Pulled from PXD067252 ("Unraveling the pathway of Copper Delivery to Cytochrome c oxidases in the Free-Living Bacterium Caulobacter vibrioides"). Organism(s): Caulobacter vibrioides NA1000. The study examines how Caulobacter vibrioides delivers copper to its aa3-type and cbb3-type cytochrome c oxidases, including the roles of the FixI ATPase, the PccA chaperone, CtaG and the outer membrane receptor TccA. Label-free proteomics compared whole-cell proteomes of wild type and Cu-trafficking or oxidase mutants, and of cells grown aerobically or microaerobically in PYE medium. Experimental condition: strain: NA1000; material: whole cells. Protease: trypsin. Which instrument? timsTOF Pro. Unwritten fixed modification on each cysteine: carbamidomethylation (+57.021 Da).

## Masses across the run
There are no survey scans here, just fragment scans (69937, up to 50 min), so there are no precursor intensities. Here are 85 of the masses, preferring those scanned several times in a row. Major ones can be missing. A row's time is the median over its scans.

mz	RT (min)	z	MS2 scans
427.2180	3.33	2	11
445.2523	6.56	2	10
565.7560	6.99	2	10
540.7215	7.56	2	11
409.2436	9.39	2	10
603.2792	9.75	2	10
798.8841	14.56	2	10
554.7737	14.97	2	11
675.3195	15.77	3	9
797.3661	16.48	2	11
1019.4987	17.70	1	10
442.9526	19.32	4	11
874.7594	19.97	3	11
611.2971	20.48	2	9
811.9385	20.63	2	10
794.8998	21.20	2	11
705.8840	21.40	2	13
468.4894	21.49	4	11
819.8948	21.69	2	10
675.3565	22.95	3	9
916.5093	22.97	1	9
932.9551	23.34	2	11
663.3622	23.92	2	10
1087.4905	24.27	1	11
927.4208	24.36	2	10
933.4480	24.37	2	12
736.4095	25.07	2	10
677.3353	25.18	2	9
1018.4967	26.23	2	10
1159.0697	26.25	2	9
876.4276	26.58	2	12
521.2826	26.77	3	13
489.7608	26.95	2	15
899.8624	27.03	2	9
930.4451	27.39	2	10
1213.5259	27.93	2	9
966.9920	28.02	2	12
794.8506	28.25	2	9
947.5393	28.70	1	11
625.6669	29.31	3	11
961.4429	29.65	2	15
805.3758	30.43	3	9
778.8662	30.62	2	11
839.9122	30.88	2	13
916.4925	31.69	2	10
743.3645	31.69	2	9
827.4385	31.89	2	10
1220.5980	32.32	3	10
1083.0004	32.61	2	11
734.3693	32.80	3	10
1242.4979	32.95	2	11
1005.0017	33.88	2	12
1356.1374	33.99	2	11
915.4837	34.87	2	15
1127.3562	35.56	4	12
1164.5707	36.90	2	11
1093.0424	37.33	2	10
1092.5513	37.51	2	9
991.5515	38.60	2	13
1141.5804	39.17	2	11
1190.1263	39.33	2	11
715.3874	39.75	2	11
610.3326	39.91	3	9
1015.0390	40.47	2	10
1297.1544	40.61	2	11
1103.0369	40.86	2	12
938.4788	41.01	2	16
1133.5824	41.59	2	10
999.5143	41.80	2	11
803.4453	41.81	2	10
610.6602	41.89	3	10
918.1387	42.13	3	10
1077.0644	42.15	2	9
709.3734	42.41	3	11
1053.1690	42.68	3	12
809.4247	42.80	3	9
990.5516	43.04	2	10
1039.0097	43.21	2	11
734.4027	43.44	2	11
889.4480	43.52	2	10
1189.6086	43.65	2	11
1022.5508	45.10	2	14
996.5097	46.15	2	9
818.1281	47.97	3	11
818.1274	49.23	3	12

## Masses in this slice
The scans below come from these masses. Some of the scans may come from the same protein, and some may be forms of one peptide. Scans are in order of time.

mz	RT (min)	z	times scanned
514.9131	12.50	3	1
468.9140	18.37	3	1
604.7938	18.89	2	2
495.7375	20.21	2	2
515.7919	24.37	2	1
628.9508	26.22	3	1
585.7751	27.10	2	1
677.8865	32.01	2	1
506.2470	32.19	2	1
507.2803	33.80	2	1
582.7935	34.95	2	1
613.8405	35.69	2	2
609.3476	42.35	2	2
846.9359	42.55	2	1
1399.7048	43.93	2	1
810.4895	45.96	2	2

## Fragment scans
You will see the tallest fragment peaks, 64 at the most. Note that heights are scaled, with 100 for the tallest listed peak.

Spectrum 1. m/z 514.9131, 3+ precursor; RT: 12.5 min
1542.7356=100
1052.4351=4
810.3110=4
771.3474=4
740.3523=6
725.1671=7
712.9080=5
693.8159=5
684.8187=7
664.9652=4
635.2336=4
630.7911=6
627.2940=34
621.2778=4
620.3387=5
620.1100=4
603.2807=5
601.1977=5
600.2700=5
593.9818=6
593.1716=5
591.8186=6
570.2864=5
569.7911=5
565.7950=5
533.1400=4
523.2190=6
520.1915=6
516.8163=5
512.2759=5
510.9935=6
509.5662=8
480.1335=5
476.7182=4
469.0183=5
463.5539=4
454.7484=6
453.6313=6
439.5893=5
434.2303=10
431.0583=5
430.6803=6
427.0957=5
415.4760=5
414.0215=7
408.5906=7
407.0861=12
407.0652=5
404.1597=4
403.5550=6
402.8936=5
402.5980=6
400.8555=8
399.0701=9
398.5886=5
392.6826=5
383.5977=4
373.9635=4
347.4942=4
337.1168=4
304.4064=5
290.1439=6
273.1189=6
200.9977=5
Fragment ions: 290.1439: y2 | 520.1915: y4 | 635.2336: y5 | 693.8159: y11^2 | 454.7484: b8^2 | 512.2759: b9^2 | 569.7911: b10^2 | 627.2940: b11^2 | 684.8187: b12^2 | 273.1189: y2-17 | 523.2190: y8-17^2 | 621.2778: y10-17^2
Top candidate: GVQPVRDRDDDDR
Confidence in the match: almost certain
Other contenders: none close
Source protein: DEAD-box ATP-dependent RNA helicase RhpA (rhlB, A0A0H3C8I9)

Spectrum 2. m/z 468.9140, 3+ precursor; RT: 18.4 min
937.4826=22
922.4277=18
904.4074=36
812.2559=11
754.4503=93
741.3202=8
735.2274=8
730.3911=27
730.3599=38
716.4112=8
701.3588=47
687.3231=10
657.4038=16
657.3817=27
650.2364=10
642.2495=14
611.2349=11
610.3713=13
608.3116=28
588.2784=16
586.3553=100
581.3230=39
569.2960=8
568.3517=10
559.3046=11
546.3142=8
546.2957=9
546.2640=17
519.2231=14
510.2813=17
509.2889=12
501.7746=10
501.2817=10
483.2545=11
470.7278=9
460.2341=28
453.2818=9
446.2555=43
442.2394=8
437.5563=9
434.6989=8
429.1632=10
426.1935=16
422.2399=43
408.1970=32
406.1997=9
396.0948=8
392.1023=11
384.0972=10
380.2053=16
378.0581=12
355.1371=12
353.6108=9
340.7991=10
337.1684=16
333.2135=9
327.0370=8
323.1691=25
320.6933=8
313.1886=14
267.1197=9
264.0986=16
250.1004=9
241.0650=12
Fragment ions: 333.2135: y3 | 586.3553: y6 | 754.4503: y8 | 446.2555: y9^2 | 510.2813: y10^2 | 581.3230: y12^2 | 568.3517: y6-18 | 501.2817: y10-18^2 | 501.7746: y10-17^2 | 323.1691: internal-PAPG | 408.1970: internal-AAQH | 422.2399: internal-PAPGV
Top candidate: DQAAQHPAPGVSVK
Confidence in the match: almost certain
Other contenders: none close
Source protein: Cation/multidrug efflux pump, AcrB family (acrB3, A0A0H3C7I8)

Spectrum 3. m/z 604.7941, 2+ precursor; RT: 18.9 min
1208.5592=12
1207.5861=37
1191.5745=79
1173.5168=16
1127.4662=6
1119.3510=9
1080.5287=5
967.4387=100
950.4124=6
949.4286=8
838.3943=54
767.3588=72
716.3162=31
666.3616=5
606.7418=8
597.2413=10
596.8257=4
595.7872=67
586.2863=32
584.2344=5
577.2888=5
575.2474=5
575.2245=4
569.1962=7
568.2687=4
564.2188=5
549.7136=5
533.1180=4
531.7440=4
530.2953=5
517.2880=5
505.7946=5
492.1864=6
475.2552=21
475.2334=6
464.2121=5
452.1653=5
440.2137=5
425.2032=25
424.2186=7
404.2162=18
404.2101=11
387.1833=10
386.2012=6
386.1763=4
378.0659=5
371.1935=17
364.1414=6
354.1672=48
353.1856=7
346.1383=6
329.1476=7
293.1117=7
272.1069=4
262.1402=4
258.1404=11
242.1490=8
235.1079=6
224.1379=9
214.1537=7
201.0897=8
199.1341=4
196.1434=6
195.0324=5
Fragment ions: 404.2162: y3 | 475.2552: y4 | 767.3588: y6 | 838.3943: y7 | 967.4387: y8 | 1080.5287: y9 | 242.1490: b2 | 371.1935: b3 | 258.1404: y2-18 | 386.2012: y3-18 | 387.1833: y3-17 | 586.2863: y5-18 | 949.4286: y8-18 | 950.4124: y8-17 | 224.1379: b2-18 | 353.1856: b3-18 | 354.1672: b3-17 | 424.2186: b4-18 | 425.2032: b4-17 | 716.3162: b6-18 | 214.1537: a2 | 595.7872: precursor-18^2 | 235.1079: internal-AY | 293.1117: internal-YE | 329.1476: internal-EAQ
Top candidate: QIEAYEAQEK
Confidence in the match: almost certain
Other contenders: none close
Source protein: Cation/multidrug efflux pump, AcrB family (acrB3, A0A0H3C7I8)

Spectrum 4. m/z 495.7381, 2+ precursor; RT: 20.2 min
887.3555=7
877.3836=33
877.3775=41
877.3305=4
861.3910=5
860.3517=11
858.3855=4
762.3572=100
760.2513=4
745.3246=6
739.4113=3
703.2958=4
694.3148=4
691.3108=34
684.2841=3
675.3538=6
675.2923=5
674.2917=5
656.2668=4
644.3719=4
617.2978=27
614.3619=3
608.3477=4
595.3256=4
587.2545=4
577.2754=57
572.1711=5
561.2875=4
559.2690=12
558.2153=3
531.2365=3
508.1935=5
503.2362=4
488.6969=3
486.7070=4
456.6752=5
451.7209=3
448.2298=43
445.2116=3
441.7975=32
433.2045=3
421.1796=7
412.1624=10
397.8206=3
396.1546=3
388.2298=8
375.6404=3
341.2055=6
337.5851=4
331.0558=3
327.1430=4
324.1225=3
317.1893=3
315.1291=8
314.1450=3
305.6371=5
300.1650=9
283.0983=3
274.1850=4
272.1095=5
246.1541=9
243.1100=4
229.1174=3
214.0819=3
Fragment ions: 246.1541: y2 | 317.1893: y3 | 448.2298: y4 | 577.2754: y5 | 691.3108: y6 | 762.3572: y7 | 877.3836: y8 | 229.1174: b2 | 674.2917: b6 | 745.3246: b7 | 300.1650: y3-17 | 559.2690: y5-18 | 860.3517: y8-17 | 656.2668: b6-18 | 315.1291: internal-ANE
Top candidate: LDANEMAAR
Confidence in the match: almost certain
Other contenders: none close
Source protein: Cation/multidrug efflux pump, AcrB family (acrB3, A0A0H3C7I8)

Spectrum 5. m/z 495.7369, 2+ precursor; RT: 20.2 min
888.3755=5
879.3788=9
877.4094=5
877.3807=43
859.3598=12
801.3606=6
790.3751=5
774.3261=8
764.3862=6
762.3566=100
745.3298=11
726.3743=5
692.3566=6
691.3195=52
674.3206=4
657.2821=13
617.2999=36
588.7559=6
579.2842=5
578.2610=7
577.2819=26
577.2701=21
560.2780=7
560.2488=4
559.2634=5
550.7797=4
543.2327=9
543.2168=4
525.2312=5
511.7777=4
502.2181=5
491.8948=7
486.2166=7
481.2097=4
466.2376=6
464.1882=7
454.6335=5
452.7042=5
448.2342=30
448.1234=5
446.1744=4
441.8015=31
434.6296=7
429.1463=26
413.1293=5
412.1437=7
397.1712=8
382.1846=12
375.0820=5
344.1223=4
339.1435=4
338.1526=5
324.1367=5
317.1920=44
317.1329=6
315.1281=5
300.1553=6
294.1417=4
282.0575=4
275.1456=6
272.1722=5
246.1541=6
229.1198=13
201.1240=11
Same precursor as scan 4 and at about the same time. Recurring here: scan 4's b7, y2, y3, y4, y5, y6, y7 and y8.
Fragment ions: 246.1541: y2 | 317.1920: y3 | 448.2342: y4 | 577.2819: y5 | 691.3195: y6 | 762.3566: y7 | 877.3807: y8 | 229.1198: b2 | 300.1553: b3 | 543.2327: b5 | 745.3298: b7 | 559.2634: y5-18 | 560.2488: y5-17 | 859.3598: y8-18 | 397.1712: b4-17 | 525.2312: b5-18 | 201.1240: a2 | 315.1281: internal-ANE
Top candidate: LDANEMAAR
Confidence in the match: almost certain
Other contenders: none close
Source protein: Cation/multidrug efflux pump, AcrB family (acrB3, A0A0H3C7I8)

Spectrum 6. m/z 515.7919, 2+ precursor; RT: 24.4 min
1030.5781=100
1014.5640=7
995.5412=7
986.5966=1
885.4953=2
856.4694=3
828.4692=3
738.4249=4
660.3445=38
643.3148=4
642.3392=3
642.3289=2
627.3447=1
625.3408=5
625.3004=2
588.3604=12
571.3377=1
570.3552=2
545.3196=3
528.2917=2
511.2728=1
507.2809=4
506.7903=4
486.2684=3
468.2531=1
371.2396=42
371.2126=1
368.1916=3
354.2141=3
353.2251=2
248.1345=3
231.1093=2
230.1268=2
Fragment ions: 371.2396: y3 | 486.2684: y4 | 545.3196: b4 | 660.3445: b5 | 856.4694: b7 | 354.2141: y3-17 | 468.2531: y4-18 | 625.3408: y5-17 | 738.4249: y6-17 | 885.4953: y7-17 | 371.2126: b3-18 | 528.2917: b4-17 | 642.3392: b5-18 | 643.3148: b5-17 | 828.4692: a7 | 506.7903: precursor-18^2 | 507.2809: precursor-17^2 | 1030.5781: precursor
Top candidate: QFLRDPVR
Confidence in the match: highly likely
Other contenders: none close
Source protein: DEAD-box ATP-dependent RNA helicase RhpA (rhlB, A0A0H3C8I9)

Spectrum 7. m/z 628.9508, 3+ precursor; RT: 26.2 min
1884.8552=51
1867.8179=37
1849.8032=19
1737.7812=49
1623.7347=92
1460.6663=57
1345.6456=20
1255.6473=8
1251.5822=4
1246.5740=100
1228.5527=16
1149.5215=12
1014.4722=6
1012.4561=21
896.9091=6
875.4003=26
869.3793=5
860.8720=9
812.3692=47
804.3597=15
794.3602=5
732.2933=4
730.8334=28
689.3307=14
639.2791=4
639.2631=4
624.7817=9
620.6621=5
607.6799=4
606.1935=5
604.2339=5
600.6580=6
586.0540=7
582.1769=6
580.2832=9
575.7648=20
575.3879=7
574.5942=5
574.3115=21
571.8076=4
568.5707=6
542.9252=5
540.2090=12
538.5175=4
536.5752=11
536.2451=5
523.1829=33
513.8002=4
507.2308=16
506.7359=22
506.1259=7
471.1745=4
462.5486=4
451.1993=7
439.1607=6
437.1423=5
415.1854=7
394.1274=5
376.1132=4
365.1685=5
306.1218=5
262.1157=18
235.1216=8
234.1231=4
Fragment ions: 574.3115: y4 | 689.3307: y5 | 804.3597: y6 | 875.4003: y7 | 1012.4561: y8 | 506.7359: y8^2 | 1149.5215: y9 | 1246.5740: y10 | 1345.6456: y11 | 1460.6663: y12 | 730.8334: y12^2 | 1623.7347: y13 | 812.3692: y13^2 | 1737.7812: y14 | 869.3793: y14^2 | 262.1157: b2 | 540.2090: b4 | 639.2791: b5 | 1228.5527: y10-18 | 860.8720: y14-17^2 | 523.1829: b4-17 | 234.1231: a2 | 394.1274: internal-DDY | 439.1607: internal-HADD
Top candidate: FNYDVPHHADDYVHR
Confidence in the match: almost certain
Other contenders: none close
Source protein: DEAD-box ATP-dependent RNA helicase RhpA (rhlB, A0A0H3C8I9)

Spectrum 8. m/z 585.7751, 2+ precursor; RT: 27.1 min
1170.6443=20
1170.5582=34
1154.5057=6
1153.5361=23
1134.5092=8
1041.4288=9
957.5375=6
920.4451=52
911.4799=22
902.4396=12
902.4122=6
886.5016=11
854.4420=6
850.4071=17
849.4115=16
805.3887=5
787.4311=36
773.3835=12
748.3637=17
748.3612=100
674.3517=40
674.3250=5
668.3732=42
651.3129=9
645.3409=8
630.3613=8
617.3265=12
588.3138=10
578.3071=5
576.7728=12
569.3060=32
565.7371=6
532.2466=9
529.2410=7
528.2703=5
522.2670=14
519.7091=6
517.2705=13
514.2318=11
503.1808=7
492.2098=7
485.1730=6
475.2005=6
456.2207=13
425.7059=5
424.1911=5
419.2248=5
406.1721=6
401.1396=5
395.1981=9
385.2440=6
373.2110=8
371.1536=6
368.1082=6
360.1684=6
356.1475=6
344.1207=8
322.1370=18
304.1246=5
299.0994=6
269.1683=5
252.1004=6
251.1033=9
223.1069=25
Fragment ions: 522.2670: y4 | 651.3129: y5 | 748.3612: y6 | 849.4115: y7 | 920.4451: y8 | 251.1033: b2 | 322.1370: b3 | 902.4396: y8-18 | 304.1246: b3-18 | 223.1069: a2 | 576.7728: precursor-18^2 | 356.1475: internal-PEE | 850.4071: y7 13C
Top candidate: SYATPEEFAR
Confidence in the match: almost certain
Other contenders: none close
Source protein: Cation/multidrug efflux pump, AcrB family (acrB3, A0A0H3C7I8)
Likely co-fragmented peptide: LTAVLGPTNTGK [z=2] - 385.2440: b4 | 419.2248: y4 | 617.3265: y6 | 787.4311: y8 | 886.5016: y9 | 957.5375: y10

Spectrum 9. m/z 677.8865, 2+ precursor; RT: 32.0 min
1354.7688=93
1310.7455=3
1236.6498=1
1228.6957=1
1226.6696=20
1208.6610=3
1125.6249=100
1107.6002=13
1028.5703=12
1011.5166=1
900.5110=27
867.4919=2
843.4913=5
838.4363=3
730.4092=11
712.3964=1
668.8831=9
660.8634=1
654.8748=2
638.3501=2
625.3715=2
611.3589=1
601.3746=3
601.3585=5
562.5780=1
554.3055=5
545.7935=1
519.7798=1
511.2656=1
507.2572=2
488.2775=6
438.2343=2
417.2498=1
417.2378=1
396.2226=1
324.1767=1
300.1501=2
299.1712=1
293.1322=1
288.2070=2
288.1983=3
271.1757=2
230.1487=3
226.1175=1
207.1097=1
Fragment ions: 288.2070: y2 | 417.2498: y3 | 488.2775: y4 | 601.3746: y5 | 730.4092: y6 | 843.4913: y7 | 900.5110: y8 | 1028.5703: y9 | 1125.6249: y10 | 1226.6696: y11 | 230.1487: b2 | 625.3715: b6 | 867.4919: b8 | 271.1757: y2-17 | 712.3964: y6-18 | 1107.6002: y10-18 | 554.3055: y10-18^2 | 1208.6610: y11-18 | 438.2343: b4-17 | 668.8831: precursor-18^2 | 1354.7688: precursor | 226.1175: internal-PQ | 299.1712: internal-QGL | 396.2226: internal-PQGL | 638.3501: internal-PQGLEI
Top candidate: KTPQGLEIAELR
Confidence in the match: about even
Other contenders: KTPQGLELAELR [less likely]
Source protein: CusF-family protein (CCNA_02096, A0A0H3C8Y5)

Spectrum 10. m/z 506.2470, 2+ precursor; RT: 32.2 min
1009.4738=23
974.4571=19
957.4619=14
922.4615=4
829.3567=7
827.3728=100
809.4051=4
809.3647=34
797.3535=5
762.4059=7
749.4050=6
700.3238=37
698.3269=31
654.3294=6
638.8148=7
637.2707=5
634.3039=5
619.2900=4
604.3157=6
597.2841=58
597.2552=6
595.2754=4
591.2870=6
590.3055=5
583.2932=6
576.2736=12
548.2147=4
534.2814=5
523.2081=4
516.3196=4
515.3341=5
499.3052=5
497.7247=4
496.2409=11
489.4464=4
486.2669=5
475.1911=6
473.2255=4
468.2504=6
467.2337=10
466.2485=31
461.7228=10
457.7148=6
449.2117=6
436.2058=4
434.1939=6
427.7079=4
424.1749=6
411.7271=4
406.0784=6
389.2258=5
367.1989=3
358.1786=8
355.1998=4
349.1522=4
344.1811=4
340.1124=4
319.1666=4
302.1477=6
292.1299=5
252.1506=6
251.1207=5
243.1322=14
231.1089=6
Fragment ions: 319.1666: y3 | 466.2485: y4 | 597.2841: y5 | 698.3269: y6 | 827.3728: y7 | 302.1477: y3-17 | 449.2117: y4-17 | 809.3647: y7-18 | 922.4615: y8-18 | 461.7228: y8-18^2 | 243.1322: internal-LE | 292.1299: internal-FGS | 344.1811: internal-LET
Top candidate: ALETMFGSR
Confidence in the match: almost certain
Other contenders: none close
Source protein: Cation/multidrug efflux pump, AcrB family (acrB3, A0A0H3C7I8)

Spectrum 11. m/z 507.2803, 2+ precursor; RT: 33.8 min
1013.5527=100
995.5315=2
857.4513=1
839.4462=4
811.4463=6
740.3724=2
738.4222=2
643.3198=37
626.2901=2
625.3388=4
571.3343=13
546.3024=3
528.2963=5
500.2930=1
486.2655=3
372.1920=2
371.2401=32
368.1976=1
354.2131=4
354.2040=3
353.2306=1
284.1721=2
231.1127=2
Against scan 6, this peptide measures about 17.02 Da lighter. Shared peaks include scan 6's y3 and y4. Shifted by that mass: that scan's b4 to 528.2963, b5 to 643.3198, b7 to 839.4462.
Fragment ions: 371.2401: y3 | 486.2655: y4 | 372.1920: b3 | 528.2963: b4 | 643.3198: b5 | 740.3724: b6 | 839.4462: b7 | 353.2306: y3-18 | 354.2131: y3-17 | 625.3388: y5-17 | 738.4222: y6-17 | 626.2901: b5-17 | 231.1127: a2 | 811.4463: a7 | 1013.5527: precursor
Top candidate: [Gln->pyro-Glu]-QFLRDPVR
Confidence in the match: almost certain
Other contenders: none close
Source protein: DEAD-box ATP-dependent RNA helicase RhpA (rhlB, A0A0H3C8I9)

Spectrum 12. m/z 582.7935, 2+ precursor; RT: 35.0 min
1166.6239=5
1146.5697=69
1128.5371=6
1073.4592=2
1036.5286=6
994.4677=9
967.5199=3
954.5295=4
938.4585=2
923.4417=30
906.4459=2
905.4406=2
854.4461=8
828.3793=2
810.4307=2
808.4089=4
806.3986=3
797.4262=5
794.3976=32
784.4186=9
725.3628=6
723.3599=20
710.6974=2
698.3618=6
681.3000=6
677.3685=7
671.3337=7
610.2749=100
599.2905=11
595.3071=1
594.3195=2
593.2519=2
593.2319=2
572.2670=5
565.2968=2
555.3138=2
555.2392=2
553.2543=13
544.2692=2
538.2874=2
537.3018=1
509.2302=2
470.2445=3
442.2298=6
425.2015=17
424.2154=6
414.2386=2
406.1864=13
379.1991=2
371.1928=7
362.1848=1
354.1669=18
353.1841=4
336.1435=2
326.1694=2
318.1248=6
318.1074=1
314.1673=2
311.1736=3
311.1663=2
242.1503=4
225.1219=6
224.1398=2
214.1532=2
Fragment ions: 406.1864: y3 | 553.2543: y4 | 610.2749: y5 | 723.3599: y6 | 362.1848: y6^2 | 794.3976: y7 | 923.4417: y8 | 1036.5286: y9 | 242.1503: b2 | 371.1928: b3 | 442.2298: b4 | 555.3138: b5 | 318.1248: y2-17 | 593.2519: y5-17 | 224.1398: b2-18 | 225.1219: b2-17 | 353.1841: b3-18 | 354.1669: b3-17 | 424.2154: b4-18 | 425.2015: b4-17 | 537.3018: b5-18 | 538.2874: b5-17 | 594.3195: b6-18 | 595.3071: b6-17 | 214.1532: a2
Top candidate: QLEALGFACR
Confidence in the match: almost certain
Other contenders: none close
Source protein: Succinyl-diaminopimelate desuccinylase (dapE, B8GYE7)

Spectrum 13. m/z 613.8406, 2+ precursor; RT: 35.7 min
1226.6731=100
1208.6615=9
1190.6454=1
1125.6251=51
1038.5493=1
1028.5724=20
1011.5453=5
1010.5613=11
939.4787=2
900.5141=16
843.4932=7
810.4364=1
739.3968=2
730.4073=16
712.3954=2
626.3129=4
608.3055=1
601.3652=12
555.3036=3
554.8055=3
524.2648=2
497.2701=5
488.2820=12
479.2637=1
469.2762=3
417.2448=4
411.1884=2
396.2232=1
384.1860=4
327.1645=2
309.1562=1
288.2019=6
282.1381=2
Fragment ions: 288.2019: y2 | 417.2448: y3 | 488.2820: y4 | 601.3652: y5 | 730.4073: y6 | 843.4932: y7 | 900.5141: y8 | 1028.5724: y9 | 1125.6251: y10 | 327.1645: b3 | 384.1860: b4 | 497.2701: b5 | 626.3129: b6 | 739.3968: b7 | 810.4364: b8 | 939.4787: b9 | 712.3954: y6-18 | 1010.5613: y9-18 | 1011.5453: y9-17 | 554.8055: y10-17^2 | 309.1562: b3-18 | 479.2637: b5-18 | 608.3055: b6-18 | 469.2762: a5 | 1226.6731: precursor | 396.2232: internal-PQGL | 555.3036: y10-17^2 13C
Top candidate: TPQGLEIAELR
Confidence in the match: about even
Other contenders: TPQGLELAELR [less likely]
Source protein: CusF-family protein (CCNA_02096, A0A0H3C8Y5)

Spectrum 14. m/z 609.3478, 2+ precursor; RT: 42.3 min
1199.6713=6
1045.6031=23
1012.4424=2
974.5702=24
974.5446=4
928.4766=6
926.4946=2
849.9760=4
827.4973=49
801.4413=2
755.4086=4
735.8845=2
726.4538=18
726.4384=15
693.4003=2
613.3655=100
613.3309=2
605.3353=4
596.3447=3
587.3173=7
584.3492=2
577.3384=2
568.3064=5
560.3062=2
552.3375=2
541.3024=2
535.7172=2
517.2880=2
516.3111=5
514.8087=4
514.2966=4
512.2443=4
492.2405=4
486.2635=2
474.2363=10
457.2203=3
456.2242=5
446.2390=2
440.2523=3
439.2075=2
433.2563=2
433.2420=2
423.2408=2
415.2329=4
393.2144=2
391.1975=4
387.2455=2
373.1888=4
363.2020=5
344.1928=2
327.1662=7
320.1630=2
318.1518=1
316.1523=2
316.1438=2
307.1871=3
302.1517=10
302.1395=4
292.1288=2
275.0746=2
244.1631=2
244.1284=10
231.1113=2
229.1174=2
Fragment ions: 516.3111: y4 | 613.3655: y5 | 307.1871: y5^2 | 726.4538: y6 | 827.4973: y7 | 974.5702: y8 | 1045.6031: y9 | 244.1284: b3 | 391.1975: b4 | 492.2405: b5 | 605.3353: b6 | 596.3447: y5-17 | 514.2966: y9-18^2 | 373.1888: b4-18 | 474.2363: b5-18 | 587.3173: b6-18 | 363.2020: a4 | 229.1174: internal-ID | 302.1517: internal-AFT-18 | 320.1630: internal-AFT | 433.2420: internal-AFTL
Top candidate: TAAFTLPLIDR
Confidence in the match: almost certain
Other contenders: none close
Source protein: DEAD-box ATP-dependent RNA helicase RhpA (rhlB, A0A0H3C8I9)

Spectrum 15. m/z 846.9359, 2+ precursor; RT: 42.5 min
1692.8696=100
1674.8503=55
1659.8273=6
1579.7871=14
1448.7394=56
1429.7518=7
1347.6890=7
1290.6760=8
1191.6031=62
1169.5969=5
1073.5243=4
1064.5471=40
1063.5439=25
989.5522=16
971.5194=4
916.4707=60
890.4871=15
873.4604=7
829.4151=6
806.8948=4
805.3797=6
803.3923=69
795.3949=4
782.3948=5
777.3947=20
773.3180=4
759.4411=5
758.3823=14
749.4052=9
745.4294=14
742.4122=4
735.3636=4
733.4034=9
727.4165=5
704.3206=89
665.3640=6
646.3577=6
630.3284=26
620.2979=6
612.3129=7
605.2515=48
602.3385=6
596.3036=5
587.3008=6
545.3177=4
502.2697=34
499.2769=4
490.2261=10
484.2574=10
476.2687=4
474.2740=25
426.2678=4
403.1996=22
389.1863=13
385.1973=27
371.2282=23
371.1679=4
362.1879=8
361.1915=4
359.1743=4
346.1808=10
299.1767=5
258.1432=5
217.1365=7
Fragment ions: 490.2261: y4 | 605.2515: y5 | 704.3206: y6 | 803.3923: y7 | 916.4707: y8 | 1063.5439: y9 | 1191.6031: y10 | 596.3036: y10^2 | 1290.6760: y11 | 1347.6890: y12 | 1448.7394: y13 | 1579.7871: y14 | 346.1808: b3 | 403.1996: b4 | 502.2697: b5 | 630.3284: b6 | 777.3947: b7 | 890.4871: b8 | 989.5522: b9 | 587.3008: y10-18^2 | 385.1973: b4-18 | 484.2574: b5-18 | 612.3129: b6-18 | 873.4604: b8-17 | 217.1365: a2 | 474.2740: a5 | 749.4052: a7 | 1692.8696: precursor | 258.1432: internal-TGV | 389.1863: internal-MTGV
Top candidate: LMTGVQFLVVDEADR
Confidence in the match: almost certain
Other contenders: none close
Source protein: DEAD-box ATP-dependent RNA helicase RhpA (rhlB, A0A0H3C8I9)

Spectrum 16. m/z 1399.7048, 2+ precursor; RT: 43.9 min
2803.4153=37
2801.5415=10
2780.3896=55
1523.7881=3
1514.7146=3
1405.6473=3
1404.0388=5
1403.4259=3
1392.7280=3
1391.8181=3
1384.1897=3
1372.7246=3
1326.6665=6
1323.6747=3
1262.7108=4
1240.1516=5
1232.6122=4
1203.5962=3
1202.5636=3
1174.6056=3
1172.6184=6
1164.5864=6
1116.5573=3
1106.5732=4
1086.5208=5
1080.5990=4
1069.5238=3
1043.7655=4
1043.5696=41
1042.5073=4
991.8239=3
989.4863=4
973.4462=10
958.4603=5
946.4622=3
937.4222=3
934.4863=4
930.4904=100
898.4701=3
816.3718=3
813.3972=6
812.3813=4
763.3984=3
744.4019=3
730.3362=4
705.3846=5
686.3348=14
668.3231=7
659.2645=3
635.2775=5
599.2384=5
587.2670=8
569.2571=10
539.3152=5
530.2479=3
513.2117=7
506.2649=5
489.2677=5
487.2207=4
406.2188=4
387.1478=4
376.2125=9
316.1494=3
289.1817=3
Fragment ions: 289.1817: y3 | 376.2125: y4 | 705.3846: y7 | 930.4904: y10 | 1043.5696: y11 | 1172.6184: y12 | 1106.5732: y22^2 | 587.2670: b6 | 686.3348: b7 | 973.4462: b10 | 1086.5208: b11 | 569.2571: b6-18 | 668.3231: b7-18 | 316.1494: internal-TVD
Top candidate: GVTVDDVESALNAQNLELPAGSLESAAK
Confidence in the match: highly likely
Other contenders: none close
Source protein: Cation/multidrug efflux pump, AcrB family (acrB3, A0A0H3C7I8)

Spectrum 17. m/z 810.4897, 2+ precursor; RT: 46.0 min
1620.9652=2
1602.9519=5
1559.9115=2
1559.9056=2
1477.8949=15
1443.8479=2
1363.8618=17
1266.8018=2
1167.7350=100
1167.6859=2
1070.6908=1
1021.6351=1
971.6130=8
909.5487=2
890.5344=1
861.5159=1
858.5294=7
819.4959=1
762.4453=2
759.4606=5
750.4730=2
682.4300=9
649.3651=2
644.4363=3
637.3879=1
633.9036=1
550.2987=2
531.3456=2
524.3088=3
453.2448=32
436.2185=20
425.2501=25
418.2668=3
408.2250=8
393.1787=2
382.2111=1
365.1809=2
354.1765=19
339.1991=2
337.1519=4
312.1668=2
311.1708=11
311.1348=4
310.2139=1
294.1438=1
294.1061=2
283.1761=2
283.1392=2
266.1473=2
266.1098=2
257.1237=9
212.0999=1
Fragment ions: 418.2668: y4 | 531.3456: y5 | 644.4363: y6 | 759.4606: y7 | 858.5294: y8 | 971.6130: y9 | 1070.6908: y10 | 1167.7350: y11 | 1266.8018: y12 | 633.9036: y12^2 | 1363.8618: y13 | 682.4300: y13^2 | 1477.8949: y14 | 257.1237: b3 | 354.1765: b4 | 453.2448: b5 | 550.2987: b6 | 649.3651: b7 | 762.4453: b8 | 861.5159: b9 | 337.1519: b4-17 | 436.2185: b5-17 | 425.2501: a5 | 283.1392: internal-ANP | 310.2139: internal-PVL | 311.1708: internal-NPV | 382.2111: internal-ANPV | 408.2250: internal-NPVP | 524.3088: internal-PVLVD | 637.3879: internal-PVLVDI
Top candidate: AANPVPVLVDILSALK
Confidence in the match: almost certain
Other contenders: none close
Source protein: Succinyl-diaminopimelate desuccinylase (dapE, B8GYE7)

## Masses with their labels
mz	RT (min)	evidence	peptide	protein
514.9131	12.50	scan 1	GVQPVRDRDDDDR	rhlB
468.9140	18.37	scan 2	DQAAQHPAPGVSVK	acrB3
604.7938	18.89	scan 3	QIEAYEAQEK	acrB3
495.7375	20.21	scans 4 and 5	LDANEMAAR	acrB3
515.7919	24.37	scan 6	QFLRDPVR	rhlB
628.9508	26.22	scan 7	FNYDVPHHADDYVHR	rhlB
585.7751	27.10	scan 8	SYATPEEFAR	acrB3
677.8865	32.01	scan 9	KTPQGLEIAELR (I or L uncertain)	CusF-family protein (A0A0H3C8Y5)
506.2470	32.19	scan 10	ALETMFGSR	acrB3
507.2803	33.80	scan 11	[Gln->pyro-Glu]-QFLRDPVR	rhlB
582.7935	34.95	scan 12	QLEALGFACR	dapE
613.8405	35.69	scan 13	TPQGLEIAELR (I or L uncertain)	CusF-family protein (A0A0H3C8Y5)
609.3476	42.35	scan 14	TAAFTLPLIDR	rhlB
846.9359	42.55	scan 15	LMTGVQFLVVDEADR	rhlB
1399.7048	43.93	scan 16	GVTVDDVESALNAQNLELPAGSLESAAK	acrB3
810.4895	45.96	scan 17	AANPVPVLVDILSALK	dapE

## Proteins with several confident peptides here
- Scans 1, 6, 7, 11, 14 and 15: 5 peptides of DEAD-box ATP-dependent RNA helicase RhpA (rhlB, A0A0H3C8I9). These scans cover residues 53-63, 144-158, 198-205, 319-333 and 484-496 of its 517 residues.
- Scans 2, 3, 4, 5, 8, 10 and 16: 6 peptides of Cation/multidrug efflux pump, AcrB family (acrB3, A0A0H3C7I8). These scans cover residues 187-223, 232-241, 736-744, 833-846 and 1029-1038 of its 1047 residues.
- Scans 9 and 13: 2 peptides of CusF-family protein (CCNA_02096, A0A0H3C8Y5). These scans cover residues 101-112 of its 122 residues.
- Scans 12 and 17: 2 peptides of Succinyl-diaminopimelate desuccinylase (dapE, B8GYE7). These scans cover residues 40-49 and 205-220 of its 386 residues.